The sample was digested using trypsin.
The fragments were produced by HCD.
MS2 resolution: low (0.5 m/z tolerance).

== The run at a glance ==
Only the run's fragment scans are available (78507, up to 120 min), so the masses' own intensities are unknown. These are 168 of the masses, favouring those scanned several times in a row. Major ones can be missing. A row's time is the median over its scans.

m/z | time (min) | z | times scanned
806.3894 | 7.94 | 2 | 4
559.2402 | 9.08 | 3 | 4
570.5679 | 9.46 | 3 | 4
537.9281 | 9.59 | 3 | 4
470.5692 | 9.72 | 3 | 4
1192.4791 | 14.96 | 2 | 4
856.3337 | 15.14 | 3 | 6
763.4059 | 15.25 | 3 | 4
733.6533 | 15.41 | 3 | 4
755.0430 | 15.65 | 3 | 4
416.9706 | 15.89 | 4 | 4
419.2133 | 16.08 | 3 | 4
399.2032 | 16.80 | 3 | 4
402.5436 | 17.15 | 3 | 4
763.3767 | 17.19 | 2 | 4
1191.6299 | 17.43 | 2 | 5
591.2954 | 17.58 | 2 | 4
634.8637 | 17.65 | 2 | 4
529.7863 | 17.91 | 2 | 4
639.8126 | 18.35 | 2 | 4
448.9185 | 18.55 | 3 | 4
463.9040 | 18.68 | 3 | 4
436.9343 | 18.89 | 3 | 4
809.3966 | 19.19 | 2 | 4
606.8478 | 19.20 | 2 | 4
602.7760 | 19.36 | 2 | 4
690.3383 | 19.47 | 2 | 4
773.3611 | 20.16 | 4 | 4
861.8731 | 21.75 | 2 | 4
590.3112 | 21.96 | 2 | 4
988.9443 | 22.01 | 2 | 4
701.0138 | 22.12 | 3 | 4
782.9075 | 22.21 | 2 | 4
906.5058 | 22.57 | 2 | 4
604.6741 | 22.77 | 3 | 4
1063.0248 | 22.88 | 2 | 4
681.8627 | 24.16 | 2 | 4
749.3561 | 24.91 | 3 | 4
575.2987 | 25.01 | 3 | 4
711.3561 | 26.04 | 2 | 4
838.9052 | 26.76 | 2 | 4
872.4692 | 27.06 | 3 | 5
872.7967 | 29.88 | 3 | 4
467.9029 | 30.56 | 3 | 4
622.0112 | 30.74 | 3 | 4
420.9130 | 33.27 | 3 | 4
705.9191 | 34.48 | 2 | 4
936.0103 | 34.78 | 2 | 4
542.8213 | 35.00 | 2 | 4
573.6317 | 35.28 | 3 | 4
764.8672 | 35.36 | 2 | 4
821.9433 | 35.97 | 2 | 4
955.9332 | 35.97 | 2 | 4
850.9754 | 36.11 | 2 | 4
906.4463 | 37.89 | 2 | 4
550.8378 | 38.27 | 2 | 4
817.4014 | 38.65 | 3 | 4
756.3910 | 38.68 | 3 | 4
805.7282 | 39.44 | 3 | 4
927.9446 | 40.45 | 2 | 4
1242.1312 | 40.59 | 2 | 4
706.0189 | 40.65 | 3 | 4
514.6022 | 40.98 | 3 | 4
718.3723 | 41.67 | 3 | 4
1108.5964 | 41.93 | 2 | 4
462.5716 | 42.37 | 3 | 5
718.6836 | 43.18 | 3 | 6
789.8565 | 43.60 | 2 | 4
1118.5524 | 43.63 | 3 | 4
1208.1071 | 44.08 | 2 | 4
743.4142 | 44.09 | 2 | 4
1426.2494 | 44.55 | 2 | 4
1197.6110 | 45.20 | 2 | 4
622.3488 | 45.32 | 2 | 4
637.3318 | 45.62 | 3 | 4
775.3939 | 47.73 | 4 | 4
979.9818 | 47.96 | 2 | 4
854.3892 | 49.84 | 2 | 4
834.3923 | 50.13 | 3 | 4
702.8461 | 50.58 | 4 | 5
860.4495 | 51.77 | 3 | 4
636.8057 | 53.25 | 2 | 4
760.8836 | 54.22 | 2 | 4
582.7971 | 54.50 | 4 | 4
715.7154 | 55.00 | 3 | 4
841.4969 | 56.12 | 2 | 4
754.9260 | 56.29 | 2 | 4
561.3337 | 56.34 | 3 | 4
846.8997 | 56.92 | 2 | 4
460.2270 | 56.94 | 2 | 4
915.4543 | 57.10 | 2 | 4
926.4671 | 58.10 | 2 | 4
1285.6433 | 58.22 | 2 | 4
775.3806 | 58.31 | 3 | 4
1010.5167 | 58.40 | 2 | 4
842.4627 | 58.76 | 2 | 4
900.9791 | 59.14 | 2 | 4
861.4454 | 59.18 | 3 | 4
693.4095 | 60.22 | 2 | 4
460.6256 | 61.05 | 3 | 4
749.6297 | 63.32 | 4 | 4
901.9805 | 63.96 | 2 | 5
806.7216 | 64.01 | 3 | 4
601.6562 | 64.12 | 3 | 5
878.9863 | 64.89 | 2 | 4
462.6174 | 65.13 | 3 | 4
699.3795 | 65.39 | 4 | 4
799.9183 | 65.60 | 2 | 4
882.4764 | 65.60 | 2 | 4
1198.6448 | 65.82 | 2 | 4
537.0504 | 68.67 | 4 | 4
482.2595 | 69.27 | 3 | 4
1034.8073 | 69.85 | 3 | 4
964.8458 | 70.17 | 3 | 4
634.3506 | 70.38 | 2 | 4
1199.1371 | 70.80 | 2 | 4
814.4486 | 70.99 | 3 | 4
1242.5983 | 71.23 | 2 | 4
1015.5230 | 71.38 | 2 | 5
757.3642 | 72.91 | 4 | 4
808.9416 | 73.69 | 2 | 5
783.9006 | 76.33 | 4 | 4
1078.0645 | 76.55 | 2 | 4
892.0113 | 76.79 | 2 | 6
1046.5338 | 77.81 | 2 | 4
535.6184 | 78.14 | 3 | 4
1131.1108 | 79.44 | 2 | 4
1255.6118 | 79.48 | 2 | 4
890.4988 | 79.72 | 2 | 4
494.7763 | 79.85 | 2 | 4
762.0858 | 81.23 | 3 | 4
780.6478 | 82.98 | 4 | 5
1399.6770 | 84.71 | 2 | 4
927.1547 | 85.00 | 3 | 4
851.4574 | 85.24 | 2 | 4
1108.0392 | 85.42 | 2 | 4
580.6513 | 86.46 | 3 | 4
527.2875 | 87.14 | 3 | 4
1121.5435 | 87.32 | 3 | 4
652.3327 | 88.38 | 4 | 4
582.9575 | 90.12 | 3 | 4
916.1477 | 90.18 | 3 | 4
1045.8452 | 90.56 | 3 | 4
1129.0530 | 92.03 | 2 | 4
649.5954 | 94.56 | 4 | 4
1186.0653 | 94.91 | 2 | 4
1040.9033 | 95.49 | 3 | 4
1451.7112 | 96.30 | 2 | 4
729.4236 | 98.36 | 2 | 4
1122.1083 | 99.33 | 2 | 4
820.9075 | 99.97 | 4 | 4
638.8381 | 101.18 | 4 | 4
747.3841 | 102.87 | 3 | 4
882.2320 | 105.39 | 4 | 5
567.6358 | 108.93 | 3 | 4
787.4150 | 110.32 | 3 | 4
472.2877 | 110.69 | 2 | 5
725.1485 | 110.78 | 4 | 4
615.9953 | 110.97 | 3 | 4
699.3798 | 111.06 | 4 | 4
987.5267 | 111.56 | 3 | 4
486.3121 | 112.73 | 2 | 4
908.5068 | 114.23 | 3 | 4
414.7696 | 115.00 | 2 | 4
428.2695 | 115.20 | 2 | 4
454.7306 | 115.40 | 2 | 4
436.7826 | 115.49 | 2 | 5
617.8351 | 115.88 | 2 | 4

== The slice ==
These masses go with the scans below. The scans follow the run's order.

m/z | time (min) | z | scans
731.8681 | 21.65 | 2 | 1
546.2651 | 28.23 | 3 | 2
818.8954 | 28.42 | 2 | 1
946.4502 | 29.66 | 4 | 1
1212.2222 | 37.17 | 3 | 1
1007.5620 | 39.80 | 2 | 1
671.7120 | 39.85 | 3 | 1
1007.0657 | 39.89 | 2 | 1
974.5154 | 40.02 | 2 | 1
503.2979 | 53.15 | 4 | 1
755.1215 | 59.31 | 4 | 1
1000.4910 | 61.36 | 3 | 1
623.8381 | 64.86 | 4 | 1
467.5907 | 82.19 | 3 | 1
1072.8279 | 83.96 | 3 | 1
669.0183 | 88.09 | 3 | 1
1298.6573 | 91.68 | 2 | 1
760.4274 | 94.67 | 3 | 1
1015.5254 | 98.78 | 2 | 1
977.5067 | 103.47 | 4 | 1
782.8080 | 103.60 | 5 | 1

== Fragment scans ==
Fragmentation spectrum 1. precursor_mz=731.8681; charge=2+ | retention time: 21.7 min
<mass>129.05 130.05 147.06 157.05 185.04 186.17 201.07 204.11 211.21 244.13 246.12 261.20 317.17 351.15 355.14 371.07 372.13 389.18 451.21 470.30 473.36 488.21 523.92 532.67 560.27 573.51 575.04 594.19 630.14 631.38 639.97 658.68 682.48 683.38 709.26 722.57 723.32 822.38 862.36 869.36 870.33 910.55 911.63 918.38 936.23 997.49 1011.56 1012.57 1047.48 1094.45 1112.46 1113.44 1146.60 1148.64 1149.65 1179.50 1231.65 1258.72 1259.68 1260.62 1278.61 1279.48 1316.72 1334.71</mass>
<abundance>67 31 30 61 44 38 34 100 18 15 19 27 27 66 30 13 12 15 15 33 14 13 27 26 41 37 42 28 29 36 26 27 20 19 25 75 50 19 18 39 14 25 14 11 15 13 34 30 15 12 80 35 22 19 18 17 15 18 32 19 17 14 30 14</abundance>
Peptide call: AIVDQARN[+0.9840]GADFGK
Estimated confidence: confident, 98%
Matched peaks: y_1-H2O at 129.05; y_1 at 147.06; a_2 at 157.05; b_2 at 185.04; y_2 at 204.11; y_3 at 351.15; y_7++ at 355.14; y_10++ at 532.67; y_6 at 594.19; y_12++ at 639.97; y_7 at 709.26; precursor-H2O++ at 722.57; b_8 at 869.36; b_8 M+1 at 870.33; y_9-H2O at 918.38; b_10 at 997.49; y_10-NH3 at 1047.48; b_11-H2O at 1094.45; b_11 at 1112.46; b_11 M+1 at 1113.44; y_11 at 1179.50; b_12 at 1259.68; b_12 M+1 at 1260.62; y_12 at 1278.61; y_12 M+1 at 1279.48; b_13 at 1316.72

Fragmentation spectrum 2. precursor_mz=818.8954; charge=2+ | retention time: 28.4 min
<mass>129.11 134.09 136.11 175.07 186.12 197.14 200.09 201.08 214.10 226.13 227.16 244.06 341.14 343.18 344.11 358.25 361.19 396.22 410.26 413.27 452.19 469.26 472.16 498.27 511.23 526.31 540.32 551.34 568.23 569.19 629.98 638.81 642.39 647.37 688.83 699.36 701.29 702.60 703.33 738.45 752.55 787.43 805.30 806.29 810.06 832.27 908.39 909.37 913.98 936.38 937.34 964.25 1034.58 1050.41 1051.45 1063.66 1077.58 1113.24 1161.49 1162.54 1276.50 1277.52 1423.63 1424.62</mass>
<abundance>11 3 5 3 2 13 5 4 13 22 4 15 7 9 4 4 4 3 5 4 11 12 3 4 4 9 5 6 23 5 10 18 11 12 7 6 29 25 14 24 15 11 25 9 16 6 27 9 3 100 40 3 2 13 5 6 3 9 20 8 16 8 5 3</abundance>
Peptide call: GRPVTMYMPKDQVD
Estimated confidence: confident, 99%
Matched peaks: y_1 at 134.09; immonium Y at 136.11; a_2 at 186.12; b_2-NH3 at 197.14; b_2 at 214.10; y_3-H2O at 343.18; y_3 at 361.19; b_4 at 410.26; y_8++ at 498.27; b_5 at 511.23; b_11++ at 638.81; b_6 at 642.39; y_6 at 701.29; y_12-H2O++ or b_12++ at 703.33; b_13++ at 752.55; b_7-H2O at 787.43; b_7 at 805.30; b_7 M+1 at 806.29; precursor-H2O++ at 810.06; y_7 at 832.27; a_8 at 908.39; b_8 at 936.38; b_8 M+1 at 937.34; b_10 at 1161.49; b_10 M+1 at 1162.54; b_11 at 1276.50; b_11 M+1 at 1277.52; y_12 at 1423.63; y_12 M+1 at 1424.62

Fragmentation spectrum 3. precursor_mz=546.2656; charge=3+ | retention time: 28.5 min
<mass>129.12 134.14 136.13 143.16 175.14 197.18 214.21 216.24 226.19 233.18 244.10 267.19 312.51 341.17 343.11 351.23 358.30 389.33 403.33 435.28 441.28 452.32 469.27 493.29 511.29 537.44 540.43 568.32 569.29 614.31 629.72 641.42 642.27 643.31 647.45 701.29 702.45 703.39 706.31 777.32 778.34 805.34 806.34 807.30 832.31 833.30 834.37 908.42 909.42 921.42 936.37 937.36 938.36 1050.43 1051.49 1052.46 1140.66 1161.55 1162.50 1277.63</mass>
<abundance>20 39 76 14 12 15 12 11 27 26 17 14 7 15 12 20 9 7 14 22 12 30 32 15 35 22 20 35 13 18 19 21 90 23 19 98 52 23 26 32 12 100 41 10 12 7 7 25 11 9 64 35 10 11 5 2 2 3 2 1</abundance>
The same neutral mass as scan 2, at another charge and at about the same time. Recurring here: that scan's b_5, b_6, b_7, b_8, b_10, y_1, y_6 and y_7.
Peptide call: GRPVTMYMPKDQVD
Estimated confidence: confident, 99%
Matched peaks: y_1 at 134.14; immonium Y at 136.13; b_2 at 214.21; y_2 at 233.18; y_3-H2O at 343.11; y_6++ at 351.23; b_7++ at 403.33; b_5-H2O at 493.29; b_5 at 511.29; precursor-H2O+++ at 540.43; y_10++ or a_6 at 614.31; b_11-H2O++ at 629.72; b_6 at 642.27; b_6 M+1 at 643.31; y_6 at 701.29; y_6 M+1 at 702.45; b_7 at 805.34; b_7 M+1 at 806.34; y_7 at 832.31; y_7 M+1 at 833.30; b_8 at 936.37; b_8 M+1 at 937.36; b_10 at 1161.55; b_10 M+1 at 1162.50

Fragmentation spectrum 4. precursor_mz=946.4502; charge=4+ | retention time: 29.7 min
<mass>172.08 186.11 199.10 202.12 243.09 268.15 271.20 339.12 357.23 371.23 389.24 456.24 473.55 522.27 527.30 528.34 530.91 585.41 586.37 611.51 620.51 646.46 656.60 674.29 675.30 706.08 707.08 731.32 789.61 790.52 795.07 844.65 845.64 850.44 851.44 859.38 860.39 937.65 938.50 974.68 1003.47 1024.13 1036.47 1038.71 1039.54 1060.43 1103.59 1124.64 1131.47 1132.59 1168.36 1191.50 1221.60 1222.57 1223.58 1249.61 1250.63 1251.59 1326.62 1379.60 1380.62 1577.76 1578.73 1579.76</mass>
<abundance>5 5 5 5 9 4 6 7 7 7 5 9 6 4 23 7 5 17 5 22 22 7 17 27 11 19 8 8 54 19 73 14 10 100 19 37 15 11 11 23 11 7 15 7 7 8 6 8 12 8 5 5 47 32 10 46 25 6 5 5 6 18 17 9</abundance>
Peptide call: NRNAAFGQSGGANSDSNSVGNAQPTSAPSVESHPVLEK picked at isotope +1
Estimated confidence: tentative, 60%
Runners-up: NRNAAFGQSGGANSDSN[+0.9840]SVGNAQPTSAPSVESHPVLEK (doubtful, 10%); NRNAAFGQSGGAN[+0.9840]SDSNSVGNAQPTSAPSVESHPVLEK (doubtful, 10%); another sequence or form (doubtful, 20%)
Matched peaks, assuming the first: a_2 at 243.09; b_2 at 271.20; a_3 at 357.23; y_3-H2O at 371.23; y_3 at 389.24; b_4 at 456.24; b_5 at 527.30; b_5 M+1 at 528.34; b_11++ at 530.91; y_5 at 585.41; y_5 M+1 at 586.37; y_11++ at 611.51; b_6 at 674.29; b_6 M+1 at 675.30; b_7 at 731.32; y_15++ at 789.61; b_8 at 859.38; b_8 M+1 at 860.39; y_8 at 938.50; y_19++ at 974.68; b_10 at 1003.47; y_20++ at 1024.13; b_11 at 1060.43; b_12 at 1131.47; b_12 M+1 at 1132.59; y_23++ at 1168.36; y_11 at 1221.60; y_11 M+1 at 1222.57; y_26++ at 1326.62; y_13 at 1379.60; y_15 at 1577.76; y_15 M+1 at 1578.73

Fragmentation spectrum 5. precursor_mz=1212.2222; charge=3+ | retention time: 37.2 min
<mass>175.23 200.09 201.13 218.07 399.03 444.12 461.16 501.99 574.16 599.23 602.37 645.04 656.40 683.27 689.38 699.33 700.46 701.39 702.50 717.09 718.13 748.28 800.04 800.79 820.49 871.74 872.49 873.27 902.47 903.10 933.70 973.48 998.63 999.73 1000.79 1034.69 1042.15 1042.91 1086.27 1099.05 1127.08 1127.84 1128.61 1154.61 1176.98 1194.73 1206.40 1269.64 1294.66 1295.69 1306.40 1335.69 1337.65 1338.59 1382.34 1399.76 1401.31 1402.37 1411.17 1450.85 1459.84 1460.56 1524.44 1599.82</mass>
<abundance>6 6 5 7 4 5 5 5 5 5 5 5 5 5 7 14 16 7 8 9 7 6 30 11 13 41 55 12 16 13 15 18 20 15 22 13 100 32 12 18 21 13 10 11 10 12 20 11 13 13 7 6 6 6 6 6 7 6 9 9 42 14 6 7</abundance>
Peptide call: SGIGTGDEPGPQGLN[+0.9840]GEAGPEDPSRETPSQENGPTAK
Estimated confidence: doubtful, 30%
Runners-up: SGIGTGDEPGPQ[+0.9840]GLNGEAGPEDPSRETPSQENGPTAK (doubtful, 15%); SGIGTGDEPGPQGLNGEAGPEDPSRETPSQEN[+0.9840]GPTAK (doubtful, 10%); another sequence or form (tentative, 45%)
The fragments leave the site open.
Matched peaks, assuming the first: y_2-H2O at 200.09; y_2 at 218.07; a_8 at 689.38; b_8-H2O or y_7-NH3 at 699.33; b_8 at 717.09; y_15++ at 800.04; y_29+++ at 973.48; y_20++ at 1034.69; y_21++ at 1099.05; precursor-H2O+++ at 1206.40; y_28++ at 1411.17; y_29++ at 1459.84; b_30++ at 1460.56; y_30++ at 1524.44

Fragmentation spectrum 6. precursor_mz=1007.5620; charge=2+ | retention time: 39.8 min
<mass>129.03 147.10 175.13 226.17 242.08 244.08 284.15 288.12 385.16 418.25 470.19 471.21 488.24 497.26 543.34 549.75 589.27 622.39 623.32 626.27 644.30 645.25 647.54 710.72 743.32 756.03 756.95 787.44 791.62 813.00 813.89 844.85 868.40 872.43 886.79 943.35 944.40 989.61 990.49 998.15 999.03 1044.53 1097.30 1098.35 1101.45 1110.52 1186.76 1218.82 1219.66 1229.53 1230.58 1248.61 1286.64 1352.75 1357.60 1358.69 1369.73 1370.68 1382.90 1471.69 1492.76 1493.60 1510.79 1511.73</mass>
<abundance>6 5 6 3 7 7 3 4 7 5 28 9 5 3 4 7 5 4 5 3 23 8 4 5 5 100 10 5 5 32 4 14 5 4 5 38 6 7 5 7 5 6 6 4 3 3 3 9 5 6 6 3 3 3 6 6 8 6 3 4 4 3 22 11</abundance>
Peptide call: LQSTLLKETQQ[+0.9840]VPEGTLK
Estimated confidence: leaning, 80%
Runners-up: LQSTLLKETQ[+0.9840]QVPEGTLK (doubtful, 10%)
The fragments leave the site open.
Matched peaks, assuming the first: y_1-H2O at 129.03; y_1 at 147.10; y_4 at 418.25; b_5 at 543.34; y_6-H2O at 626.27; y_6 at 644.30; y_6 M+1 at 645.25; y_7 at 743.32; y_8 at 872.43; y_10 at 1101.45; b_12-H2O at 1352.75; y_12 at 1358.69; y_13 at 1471.69

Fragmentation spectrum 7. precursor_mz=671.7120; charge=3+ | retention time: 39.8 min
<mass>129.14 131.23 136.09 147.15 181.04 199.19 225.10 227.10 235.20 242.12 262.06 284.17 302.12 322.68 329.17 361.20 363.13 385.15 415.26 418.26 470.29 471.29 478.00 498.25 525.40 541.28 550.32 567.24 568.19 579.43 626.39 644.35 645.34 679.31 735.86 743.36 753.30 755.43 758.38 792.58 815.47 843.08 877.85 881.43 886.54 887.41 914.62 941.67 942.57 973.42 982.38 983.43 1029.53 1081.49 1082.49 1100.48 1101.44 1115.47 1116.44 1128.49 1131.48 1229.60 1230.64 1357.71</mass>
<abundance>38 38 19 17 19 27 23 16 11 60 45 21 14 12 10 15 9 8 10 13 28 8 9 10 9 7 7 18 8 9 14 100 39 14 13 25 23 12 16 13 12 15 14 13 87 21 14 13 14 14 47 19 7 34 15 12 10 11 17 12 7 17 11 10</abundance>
Peptide call: LQSTLLKETQQVPEGTLK
Estimated confidence: confident, 99%
Matched peaks: y_1-H2O at 129.14; y_1 at 147.15; b_2-NH3 at 225.10; b_2 at 242.12; y_6++ at 322.68; b_3 at 329.17; y_3 at 361.20; y_4 at 418.26; y_10++ at 550.32; y_6 at 644.35; y_6 M+1 at 645.34; y_12++ at 679.31; y_13++ at 735.86; y_7 at 743.36; y_14++ at 792.58; y_15++ at 843.08; y_16++ at 886.54; y_17-H2O++ at 941.67; y_10 at 1100.48; y_10 M+1 at 1101.44; y_11 at 1229.60; y_11 M+1 at 1230.64; y_12 at 1357.71

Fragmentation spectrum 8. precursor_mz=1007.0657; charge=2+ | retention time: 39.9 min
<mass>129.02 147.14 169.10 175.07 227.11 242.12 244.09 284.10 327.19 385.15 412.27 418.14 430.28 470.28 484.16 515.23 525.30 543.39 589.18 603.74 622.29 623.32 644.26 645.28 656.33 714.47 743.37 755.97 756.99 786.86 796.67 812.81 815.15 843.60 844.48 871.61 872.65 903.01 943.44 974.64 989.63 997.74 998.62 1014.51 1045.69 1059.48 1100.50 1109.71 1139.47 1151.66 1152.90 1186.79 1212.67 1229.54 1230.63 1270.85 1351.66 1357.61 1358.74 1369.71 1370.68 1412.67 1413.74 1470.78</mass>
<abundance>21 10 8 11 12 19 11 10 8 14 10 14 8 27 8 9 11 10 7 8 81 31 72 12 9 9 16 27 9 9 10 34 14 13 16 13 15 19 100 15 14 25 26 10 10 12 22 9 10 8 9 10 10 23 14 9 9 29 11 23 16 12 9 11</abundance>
The same neutral mass as scan 7, at another charge and at about the same time. Recurring here: scan 7's y_1, y_4, y_6, y_7, y_10, y_11 and y_12.
Peptide call: LQSTLLKETQQVPEGTLK
Estimated confidence: confident, 99%
Matched peaks: y_1-H2O at 129.02; y_1 at 147.14; b_2 or y_2-H2O at 242.12; y_4 at 418.14; b_4 at 430.28; a_5 at 515.23; b_5-H2O at 525.30; y_6 at 644.26; y_6 M+1 at 645.28; b_6 at 656.33; y_7 at 743.37; b_9 at 1014.51; y_10 at 1100.50; y_11 at 1229.54; y_11 M+1 at 1230.63; b_12-H2O at 1351.66; y_12 at 1357.61; y_12 M+1 at 1358.74; b_12 at 1369.71; b_12 M+1 at 1370.68; y_13 at 1470.78

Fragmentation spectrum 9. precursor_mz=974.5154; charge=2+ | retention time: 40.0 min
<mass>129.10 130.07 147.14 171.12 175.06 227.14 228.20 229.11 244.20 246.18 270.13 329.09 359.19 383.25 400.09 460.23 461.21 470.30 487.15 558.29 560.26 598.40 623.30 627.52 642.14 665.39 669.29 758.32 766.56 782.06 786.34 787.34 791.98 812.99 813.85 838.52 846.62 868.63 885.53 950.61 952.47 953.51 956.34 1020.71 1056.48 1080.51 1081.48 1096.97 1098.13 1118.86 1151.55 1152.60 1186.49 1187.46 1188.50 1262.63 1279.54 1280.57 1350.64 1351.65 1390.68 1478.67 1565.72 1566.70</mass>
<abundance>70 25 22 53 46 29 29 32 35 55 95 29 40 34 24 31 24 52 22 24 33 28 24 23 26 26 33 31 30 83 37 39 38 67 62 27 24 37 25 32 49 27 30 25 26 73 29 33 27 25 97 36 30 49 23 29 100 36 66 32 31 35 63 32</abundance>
Peptide call: AVVLSQAQAQNSQYTLAR
Estimated confidence: confident, 99%
Matched peaks: b_2 at 171.12; y_1 at 175.06; y_2 at 246.18; b_3 at 270.13; y_3 at 359.19; b_4 at 383.25; y_4 at 460.23; b_5 at 470.30; b_6 at 598.40; y_5 at 623.30; b_7 at 669.29; y_7 at 838.52; y_8 at 952.47; y_8 M+1 at 953.51; y_9 at 1080.51; y_9 M+1 at 1081.48; y_10 at 1151.55; y_10 M+1 at 1152.60; y_11-NH3 at 1262.63; y_11 at 1279.54; y_11 M+1 at 1280.57; y_12 at 1350.64; y_12 M+1 at 1351.65; y_13 at 1478.67; y_14 at 1565.72; y_14 M+1 at 1566.70

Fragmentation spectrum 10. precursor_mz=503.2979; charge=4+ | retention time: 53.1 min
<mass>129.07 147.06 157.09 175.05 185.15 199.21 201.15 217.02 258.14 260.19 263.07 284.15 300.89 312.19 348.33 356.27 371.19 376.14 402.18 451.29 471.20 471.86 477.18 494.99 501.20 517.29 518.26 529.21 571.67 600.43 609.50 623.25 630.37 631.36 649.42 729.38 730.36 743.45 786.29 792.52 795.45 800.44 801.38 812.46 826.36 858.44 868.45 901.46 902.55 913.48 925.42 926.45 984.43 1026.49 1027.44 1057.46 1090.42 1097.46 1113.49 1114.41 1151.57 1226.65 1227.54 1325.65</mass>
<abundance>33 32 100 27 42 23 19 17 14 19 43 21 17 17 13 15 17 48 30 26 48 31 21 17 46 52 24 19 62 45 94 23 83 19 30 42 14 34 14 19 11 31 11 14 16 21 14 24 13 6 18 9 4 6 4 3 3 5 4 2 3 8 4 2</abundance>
Peptide call: ALIEQRLEGVTAEVVKVR
Estimated confidence: confident, 99%
Matched peaks: a_2 or y_1-H2O at 157.09; y_1 at 175.05; b_2 at 185.15; y_5++ at 300.89; b_6++ at 356.27; y_3 at 402.18; y_8++ at 451.29; b_8++ at 477.18; y_4 at 501.20; y_10++ at 529.21; y_15+++ at 571.67; y_5 at 600.43; y_16+++ at 609.50; y_6 at 729.38; y_6 M+1 at 730.36; y_14++ at 792.52; y_7 at 800.44; y_7 M+1 at 801.38; y_8 at 901.46; y_8 M+1 at 902.55; y_16++ at 913.48; y_10 at 1057.46

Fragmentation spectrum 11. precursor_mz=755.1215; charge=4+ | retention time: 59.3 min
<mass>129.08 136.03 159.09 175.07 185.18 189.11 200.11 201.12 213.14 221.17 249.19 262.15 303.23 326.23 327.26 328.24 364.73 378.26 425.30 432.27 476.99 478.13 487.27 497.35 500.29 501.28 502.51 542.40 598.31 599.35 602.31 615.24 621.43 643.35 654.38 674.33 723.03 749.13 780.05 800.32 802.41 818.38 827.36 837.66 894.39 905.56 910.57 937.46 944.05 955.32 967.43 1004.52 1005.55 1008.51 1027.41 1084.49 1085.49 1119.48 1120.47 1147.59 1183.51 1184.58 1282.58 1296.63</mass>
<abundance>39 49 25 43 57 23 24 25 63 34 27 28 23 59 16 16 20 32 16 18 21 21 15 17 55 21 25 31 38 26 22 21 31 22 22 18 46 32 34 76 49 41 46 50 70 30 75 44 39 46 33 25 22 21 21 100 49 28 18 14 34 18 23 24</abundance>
Peptide call: STIGRQLAQQLNM[+15.9949]EFYDSDQEIEKR picked at isotope +2
Estimated confidence: fairly confident, 90%
Matched peaks: immonium Y at 136.03; y_1 at 175.07; b_2 at 189.11; y_2 at 303.23; y_3 at 432.27; b_9++ at 478.13; a_5 at 487.27; b_5-H2O at 497.35; b_10++ at 542.40; a_6 at 615.24; b_6 at 643.35; y_5 at 674.33; y_12++ at 780.05; y_6 at 802.41; b_8 at 827.36; y_22+++ at 905.56; y_14++ at 910.57; b_9 at 955.32; y_15++ at 967.43; y_8 at 1004.52; y_9 at 1119.48; y_9 M+1 at 1120.47; y_10 at 1282.58

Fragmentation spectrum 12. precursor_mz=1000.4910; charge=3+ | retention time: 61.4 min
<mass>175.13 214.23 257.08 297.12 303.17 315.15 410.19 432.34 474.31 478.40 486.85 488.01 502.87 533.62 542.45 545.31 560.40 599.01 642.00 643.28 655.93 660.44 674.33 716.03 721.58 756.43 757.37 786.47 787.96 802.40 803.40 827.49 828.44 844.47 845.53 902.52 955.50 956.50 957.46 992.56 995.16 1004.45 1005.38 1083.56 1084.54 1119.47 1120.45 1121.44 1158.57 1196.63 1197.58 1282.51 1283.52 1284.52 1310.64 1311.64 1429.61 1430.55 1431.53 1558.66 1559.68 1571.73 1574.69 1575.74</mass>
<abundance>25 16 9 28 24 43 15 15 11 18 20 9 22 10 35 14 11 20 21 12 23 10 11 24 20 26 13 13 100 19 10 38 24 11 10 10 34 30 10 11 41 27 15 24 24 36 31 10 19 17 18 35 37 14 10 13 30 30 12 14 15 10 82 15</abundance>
Peptide call: STIGRQLAQQLNMEFYDSDQEIEKR
Estimated confidence: confident, 99%
Matched peaks: y_1 at 175.13; y_2 at 303.17; y_3 at 432.34; b_9++ at 478.40; y_8++ at 502.87; b_10++ at 542.45; y_4 at 545.31; y_9++ at 560.40; b_11++ at 599.01; y_10++ at 642.00; b_6 at 643.28; b_12++ at 655.93; y_5 at 674.33; b_13++ at 721.58; b_7 at 756.43; b_7 M+1 at 757.37; y_6 at 802.40; y_6 M+1 at 803.40; b_8 at 827.49; b_8 M+1 at 828.44; y_14++ at 902.52; b_9 at 955.50; y_8 at 1004.45; y_8 M+1 at 1005.38; b_10 at 1083.56; y_9 at 1119.47; y_9 M+1 at 1120.45; b_11 at 1196.63; y_10 at 1282.51; b_12 at 1310.64; y_11 at 1429.61; y_11 M+1 at 1430.55; y_12 at 1558.66; y_12 M+1 at 1559.68

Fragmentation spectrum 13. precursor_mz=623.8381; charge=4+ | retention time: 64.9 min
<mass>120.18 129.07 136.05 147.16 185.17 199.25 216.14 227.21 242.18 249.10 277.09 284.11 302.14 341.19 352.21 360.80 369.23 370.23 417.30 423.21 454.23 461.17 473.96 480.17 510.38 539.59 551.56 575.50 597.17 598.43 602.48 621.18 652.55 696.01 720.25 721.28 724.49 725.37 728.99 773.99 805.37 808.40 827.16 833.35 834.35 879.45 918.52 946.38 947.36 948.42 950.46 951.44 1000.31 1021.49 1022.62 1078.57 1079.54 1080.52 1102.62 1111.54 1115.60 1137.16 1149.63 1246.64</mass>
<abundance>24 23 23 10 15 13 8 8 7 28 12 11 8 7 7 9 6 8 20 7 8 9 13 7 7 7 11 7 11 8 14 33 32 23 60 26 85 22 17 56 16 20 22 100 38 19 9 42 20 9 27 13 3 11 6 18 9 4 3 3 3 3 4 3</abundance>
Peptide call: RDAYDVLIVGSGPAGAAAAIYSARK
Estimated confidence: confident, 99%
Matched peaks: a_1 or y_1-H2O at 129.07; immonium Y at 136.05; y_1 at 147.16; b_6++ at 360.80; y_6++ at 369.23; b_7++ at 417.30; y_4 at 461.17; b_8++ at 473.96; y_12++ at 575.50; b_5 at 621.18; y_14++ at 652.55; y_15++ at 696.01; b_6 at 720.25; b_6 M+1 at 721.28; y_16++ at 724.49; y_17++ at 773.99; a_7 at 805.37; y_7 at 808.40; b_7 at 833.35; b_7 M+1 at 834.35; y_8 at 879.45; b_8 at 946.38; b_8 M+1 at 947.36; y_9 at 950.46; y_9 M+1 at 951.44; y_10 at 1021.49; y_10 M+1 at 1022.62; y_11 at 1078.57; y_11 M+1 at 1079.54; b_10 at 1102.62; y_23++ at 1111.54; y_12 at 1149.63

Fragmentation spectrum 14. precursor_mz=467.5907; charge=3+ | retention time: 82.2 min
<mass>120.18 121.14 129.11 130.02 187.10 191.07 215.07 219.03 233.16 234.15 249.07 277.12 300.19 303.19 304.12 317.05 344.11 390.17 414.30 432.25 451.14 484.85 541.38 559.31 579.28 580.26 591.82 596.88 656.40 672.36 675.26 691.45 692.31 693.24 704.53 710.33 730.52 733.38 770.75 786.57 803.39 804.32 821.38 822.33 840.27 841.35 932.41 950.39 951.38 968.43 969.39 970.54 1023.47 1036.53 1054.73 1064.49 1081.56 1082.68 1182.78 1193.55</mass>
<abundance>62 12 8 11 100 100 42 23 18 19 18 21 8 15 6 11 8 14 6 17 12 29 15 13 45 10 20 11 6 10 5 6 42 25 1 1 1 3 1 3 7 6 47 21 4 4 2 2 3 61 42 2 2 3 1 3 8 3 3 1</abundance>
Peptide call: AFTLFELFERK
Estimated confidence: confident, 99%
Matched peaks: immonium F at 120.18; y_1-H2O at 129.11; y_1-NH3 at 130.02; a_2 at 191.07; b_2 at 219.03; y_2 at 303.19; y_3-H2O at 414.30; y_3 at 432.25; y_7++ at 484.85; y_8++ at 541.38; y_4 at 579.28; y_9++ at 591.82; y_10-H2O++ at 656.40; y_5-NH3 at 675.26; y_5 at 692.31; y_5 M+1 at 693.24; y_6-H2O at 803.39; y_6 at 821.38; y_7 at 968.43; y_8-NH3 at 1064.49; y_8 at 1081.56; y_8 M+1 at 1082.68

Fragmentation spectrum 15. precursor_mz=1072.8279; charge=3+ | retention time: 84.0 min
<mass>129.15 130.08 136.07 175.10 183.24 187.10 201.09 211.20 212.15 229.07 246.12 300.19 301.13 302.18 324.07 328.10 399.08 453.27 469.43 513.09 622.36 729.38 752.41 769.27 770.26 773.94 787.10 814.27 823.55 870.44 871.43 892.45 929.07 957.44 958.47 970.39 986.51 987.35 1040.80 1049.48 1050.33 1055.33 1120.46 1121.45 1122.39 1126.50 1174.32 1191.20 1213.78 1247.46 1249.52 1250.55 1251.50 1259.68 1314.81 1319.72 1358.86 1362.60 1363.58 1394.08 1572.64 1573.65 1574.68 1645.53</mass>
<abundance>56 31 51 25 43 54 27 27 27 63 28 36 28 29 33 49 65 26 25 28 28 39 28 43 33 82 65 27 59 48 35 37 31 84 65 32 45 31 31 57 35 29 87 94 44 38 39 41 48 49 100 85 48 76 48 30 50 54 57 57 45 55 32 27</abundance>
Peptide call: MNGQASGTEQKNPEGDPLLEYSTFNFWR
Estimated confidence: fairly confident, 90%
Matched peaks: immonium Y at 136.07; y_1 at 175.10; b_2 at 246.12; y_4 at 622.36; y_5-NH3 at 752.41; y_5 at 769.27; y_12++ at 787.10; b_16-NH3++ or b_16-H2O++ at 814.27; y_6 at 870.44; y_7 at 957.44; y_7 M+1 at 958.47; b_20++ at 1049.48; y_8 at 1120.46; b_22++ at 1174.32; y_9 at 1249.52; y_9 M+1 at 1250.55; y_22++ at 1314.81; y_10 at 1362.60; y_10 M+1 at 1363.58; y_24++ at 1394.08; y_12 at 1572.64; y_12 M+1 at 1573.65

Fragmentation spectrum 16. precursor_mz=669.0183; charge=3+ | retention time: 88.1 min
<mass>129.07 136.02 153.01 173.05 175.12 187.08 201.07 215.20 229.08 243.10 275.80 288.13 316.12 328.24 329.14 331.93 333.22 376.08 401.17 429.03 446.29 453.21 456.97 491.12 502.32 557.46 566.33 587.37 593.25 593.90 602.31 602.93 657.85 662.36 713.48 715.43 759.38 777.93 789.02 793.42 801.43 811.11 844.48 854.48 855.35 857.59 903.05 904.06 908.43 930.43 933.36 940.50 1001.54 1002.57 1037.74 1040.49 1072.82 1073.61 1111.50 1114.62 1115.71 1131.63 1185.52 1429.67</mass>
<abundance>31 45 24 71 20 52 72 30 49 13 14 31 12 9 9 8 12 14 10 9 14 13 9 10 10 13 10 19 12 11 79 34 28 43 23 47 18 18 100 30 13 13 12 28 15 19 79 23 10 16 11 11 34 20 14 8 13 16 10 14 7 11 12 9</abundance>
Peptide call: TVPMFN[+0.9840]EALAELNKIASR
Estimated confidence: tentative, 40%
Runners-up: another sequence or form (tentative, 60%)
Matched peaks: a_2 at 173.05; y_1 at 175.12; b_2 at 201.07; y_3-NH3 at 316.12; y_3 at 333.22; a_4 or y_7++ at 401.17; y_4 at 446.29; y_11++ at 593.25; b_11++ at 602.93; y_12++ at 657.85; y_13++ at 715.43; y_14++ at 789.02; y_7 at 801.43; y_15++ at 854.48; y_16++ at 903.05; y_8 at 930.43; y_9 at 1001.54; y_9 M+1 at 1002.57; y_10 at 1114.62; y_10 M+1 at 1115.71; y_11 at 1185.52; y_13 at 1429.67

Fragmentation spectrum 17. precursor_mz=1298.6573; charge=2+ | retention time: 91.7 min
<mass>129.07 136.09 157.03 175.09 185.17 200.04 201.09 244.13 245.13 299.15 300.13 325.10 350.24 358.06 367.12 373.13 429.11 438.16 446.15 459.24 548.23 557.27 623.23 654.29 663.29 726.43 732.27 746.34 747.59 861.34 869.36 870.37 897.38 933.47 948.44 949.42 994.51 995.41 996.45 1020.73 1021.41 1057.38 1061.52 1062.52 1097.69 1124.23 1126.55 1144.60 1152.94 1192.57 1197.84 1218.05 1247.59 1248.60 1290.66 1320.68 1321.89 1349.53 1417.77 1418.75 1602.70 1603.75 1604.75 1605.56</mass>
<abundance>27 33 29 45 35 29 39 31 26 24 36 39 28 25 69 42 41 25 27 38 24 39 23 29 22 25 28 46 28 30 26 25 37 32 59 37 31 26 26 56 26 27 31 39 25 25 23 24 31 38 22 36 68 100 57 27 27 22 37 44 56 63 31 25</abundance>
Peptide call: AIN[+0.9840]EQPLNLGQGIWLSDSAEGNLR
Estimated confidence: fairly confident, 95%
Matched peaks: a_2 or y_1-H2O at 157.03; y_1 at 175.09; b_2 at 185.17; b_3 at 300.13; b_4 at 429.11; y_4 at 459.24; b_5 at 557.27; b_6 at 654.29; y_7 at 746.34; y_8 at 861.34; y_9 at 948.44; y_9 M+1 at 949.42; b_9 at 994.51; y_19++ at 1020.73; y_10 at 1061.52; y_11 at 1247.59; y_13 at 1417.77; y_15 at 1602.70; y_15 M+1 at 1603.75

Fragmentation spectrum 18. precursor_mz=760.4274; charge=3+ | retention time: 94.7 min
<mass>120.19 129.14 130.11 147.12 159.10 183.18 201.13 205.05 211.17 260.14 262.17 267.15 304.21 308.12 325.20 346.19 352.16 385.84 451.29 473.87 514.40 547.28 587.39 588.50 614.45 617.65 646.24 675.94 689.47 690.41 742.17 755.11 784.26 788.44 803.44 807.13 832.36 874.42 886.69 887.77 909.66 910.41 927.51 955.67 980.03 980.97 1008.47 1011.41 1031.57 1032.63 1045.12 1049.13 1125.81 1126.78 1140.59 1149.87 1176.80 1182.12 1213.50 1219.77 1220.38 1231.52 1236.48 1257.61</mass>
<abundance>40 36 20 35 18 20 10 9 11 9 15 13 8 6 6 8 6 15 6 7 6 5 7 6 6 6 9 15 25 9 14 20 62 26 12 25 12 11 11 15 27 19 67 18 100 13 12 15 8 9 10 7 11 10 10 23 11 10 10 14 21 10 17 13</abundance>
Peptide call: ESEVLRLFAEGFLVTEIAKK
Estimated confidence: fairly confident, 90%
Matched peaks: immonium F at 120.19; y_1-H2O at 129.14; y_1 at 147.12; y_3 or b_3 at 346.19; y_8++ at 451.29; y_6 at 689.47; y_6 M+1 at 690.41; y_7 at 788.44; y_9-NH3 at 1031.57; b_11 at 1231.52

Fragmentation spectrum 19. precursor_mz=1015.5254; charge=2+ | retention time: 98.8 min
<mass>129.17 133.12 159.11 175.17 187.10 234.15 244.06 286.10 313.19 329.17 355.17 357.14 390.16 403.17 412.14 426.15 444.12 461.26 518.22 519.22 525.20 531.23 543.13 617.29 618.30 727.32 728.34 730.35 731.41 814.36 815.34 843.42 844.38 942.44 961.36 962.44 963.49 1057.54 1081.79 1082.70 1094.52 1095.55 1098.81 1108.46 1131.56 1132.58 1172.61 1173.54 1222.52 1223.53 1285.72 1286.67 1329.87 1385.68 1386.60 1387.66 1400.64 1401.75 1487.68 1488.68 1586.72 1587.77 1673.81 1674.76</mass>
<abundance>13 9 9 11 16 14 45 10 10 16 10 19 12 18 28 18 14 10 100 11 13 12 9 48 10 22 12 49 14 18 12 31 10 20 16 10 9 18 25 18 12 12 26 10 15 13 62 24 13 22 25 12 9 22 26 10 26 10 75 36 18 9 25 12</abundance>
Peptide call: DAGLSVSDIDDVILVGGQTR
Estimated confidence: confident, 99%
Matched peaks: a_2 at 159.11; y_1 at 175.17; b_2 at 187.10; b_3 at 244.06; a_4 at 329.17; b_4 at 357.14; b_5-H2O at 426.15; b_5 at 444.12; y_4 at 461.26; y_5 at 518.22; y_5 M+1 at 519.22; b_6-H2O at 525.20; b_6 at 543.13; y_6 at 617.29; y_6 M+1 at 618.30; b_8-H2O at 727.32; b_8-H2O M+1 at 728.34; y_7 at 730.35; y_7 M+1 at 731.41; y_8 at 843.42; y_8 M+1 at 844.38; y_9 at 942.44; y_10 at 1057.54; y_11 at 1172.61; y_11 M+1 at 1173.54; y_12 at 1285.72; y_12 M+1 at 1286.67; a_14 at 1385.68; y_13 at 1400.64; y_13 M+1 at 1401.75; y_14 at 1487.68; y_14 M+1 at 1488.68; y_15 at 1586.72; y_15 M+1 at 1587.77; y_16 at 1673.81; y_16 M+1 at 1674.76

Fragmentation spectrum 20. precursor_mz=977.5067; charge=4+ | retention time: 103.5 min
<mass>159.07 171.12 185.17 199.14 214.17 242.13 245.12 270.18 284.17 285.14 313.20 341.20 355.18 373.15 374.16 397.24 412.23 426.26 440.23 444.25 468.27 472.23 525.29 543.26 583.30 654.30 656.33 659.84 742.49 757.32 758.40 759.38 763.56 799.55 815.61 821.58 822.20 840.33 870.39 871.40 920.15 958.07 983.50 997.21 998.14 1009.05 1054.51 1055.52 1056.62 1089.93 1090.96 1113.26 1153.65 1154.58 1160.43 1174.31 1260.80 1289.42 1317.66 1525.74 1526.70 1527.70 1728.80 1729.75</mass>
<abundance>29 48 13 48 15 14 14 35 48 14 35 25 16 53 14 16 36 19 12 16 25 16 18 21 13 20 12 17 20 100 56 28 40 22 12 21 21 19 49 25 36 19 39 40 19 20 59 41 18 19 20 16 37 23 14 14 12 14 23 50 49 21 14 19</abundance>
Peptide call: VVAAAIEQNYDERGIVWPDAIAPFQVAILPMNMHK
Estimated confidence: confident, 99%
Matched peaks: immonium W at 159.07; a_2 at 171.12; b_2 at 199.14; a_3 at 242.13; b_3 at 270.18; y_2 at 284.17; a_4 at 313.20; b_4 at 341.20; y_3-H2O at 397.24; b_5 at 412.23; b_6 at 525.29; b_7 at 654.30; y_6 at 757.32; y_6 M+1 at 758.40; y_13++ at 763.56; b_15++ at 815.61; y_7 at 870.39; y_7 M+1 at 871.40; b_17++ at 958.07; y_8 at 983.50; y_18++ at 997.21; y_9 at 1054.51; y_9 M+1 at 1055.52; y_19++ at 1089.93; y_10 at 1153.65; y_10 M+1 at 1154.58; y_13 at 1525.74; y_13 M+1 at 1526.70; b_16 at 1728.80

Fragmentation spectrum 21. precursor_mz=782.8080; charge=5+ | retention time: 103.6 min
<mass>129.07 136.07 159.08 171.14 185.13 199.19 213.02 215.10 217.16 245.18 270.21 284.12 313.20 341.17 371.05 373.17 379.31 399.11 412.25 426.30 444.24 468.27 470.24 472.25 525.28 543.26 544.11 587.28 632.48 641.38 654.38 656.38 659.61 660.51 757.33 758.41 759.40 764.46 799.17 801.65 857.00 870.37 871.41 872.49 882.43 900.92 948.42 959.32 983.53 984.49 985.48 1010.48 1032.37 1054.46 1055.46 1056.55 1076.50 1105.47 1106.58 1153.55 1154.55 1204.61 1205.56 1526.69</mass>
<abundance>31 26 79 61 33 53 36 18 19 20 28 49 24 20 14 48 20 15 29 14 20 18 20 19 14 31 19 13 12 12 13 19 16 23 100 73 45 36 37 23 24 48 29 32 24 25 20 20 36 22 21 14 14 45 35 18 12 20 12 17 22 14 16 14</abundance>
Peptide call: VVAAAIEQNYDERGIVWPDAIAPFQVAILPMNMHK picked at isotope +3
Estimated confidence: fairly confident, 85%
Runners-up: VVAAAIEQN[+0.9840]YDERGIVWPDAIAPFQVAILPMNMHK picked at isotope +2 (doubtful, 10%)
The 1 Da shift has two readings: isotope or deamidation.
Matched peaks, assuming the first: y_1-H2O at 129.07; immonium Y at 136.07; immonium W at 159.08; a_2 at 171.14; b_2 at 199.19; b_3 at 270.21; y_2 at 284.12; a_4 at 313.20; b_4 at 341.17; y_6++ at 379.31; b_5 at 412.25; b_6 at 525.28; y_11++ at 641.38; b_7 at 654.38; y_6 at 757.33; b_8-H2O at 764.46; y_14++ at 799.17; y_7 at 870.37; y_7 M+1 at 871.41; y_17++ at 948.42; y_8 at 983.53; y_8 M+1 at 984.49; y_9 at 1054.46; y_9 M+1 at 1055.46; y_10 at 1153.55

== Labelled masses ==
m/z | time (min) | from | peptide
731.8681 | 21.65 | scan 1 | AIVDQARN[+0.9840]GADFGK
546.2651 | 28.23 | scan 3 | GRPVTMYMPKDQVD
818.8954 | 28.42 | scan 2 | GRPVTMYMPKDQVD
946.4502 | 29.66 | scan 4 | NRNAAFGQSGGANSDSNSVGNAQPTSAPSVESHPVLEK picked at isotope +1 (modification uncertain)
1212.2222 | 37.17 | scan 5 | SGIGTGDEPGPQGLN[+0.9840]GEAGPEDPSRETPSQENGPTAK (only a guess)
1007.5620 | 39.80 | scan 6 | LQSTLLKETQQ[+0.9840]VPEGTLK (site uncertain)
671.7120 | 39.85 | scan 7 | LQSTLLKETQQVPEGTLK
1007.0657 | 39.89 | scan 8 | LQSTLLKETQQVPEGTLK
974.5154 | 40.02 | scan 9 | AVVLSQAQAQNSQYTLAR
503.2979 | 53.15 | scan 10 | ALIEQRLEGVTAEVVKVR
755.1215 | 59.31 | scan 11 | STIGRQLAQQLNM[+15.9949]EFYDSDQEIEKR picked at isotope +2
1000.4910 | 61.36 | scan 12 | STIGRQLAQQLNMEFYDSDQEIEKR
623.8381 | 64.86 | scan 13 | RDAYDVLIVGSGPAGAAAAIYSARK
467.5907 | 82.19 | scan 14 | AFTLFELFERK
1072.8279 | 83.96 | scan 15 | MNGQASGTEQKNPEGDPLLEYSTFNFWR
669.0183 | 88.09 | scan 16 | TVPMFN[+0.9840]EALAELNKIASR (only a guess)
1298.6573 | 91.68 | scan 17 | AIN[+0.9840]EQPLNLGQGIWLSDSAEGNLR
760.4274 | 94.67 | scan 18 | ESEVLRLFAEGFLVTEIAKK
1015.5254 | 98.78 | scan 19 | DAGLSVSDIDDVILVGGQTR
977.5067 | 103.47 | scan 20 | VVAAAIEQNYDERGIVWPDAIAPFQVAILPMNMHK
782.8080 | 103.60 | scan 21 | VVAAAIEQNYDERGIVWPDAIAPFQVAILPMNMHK picked at isotope +3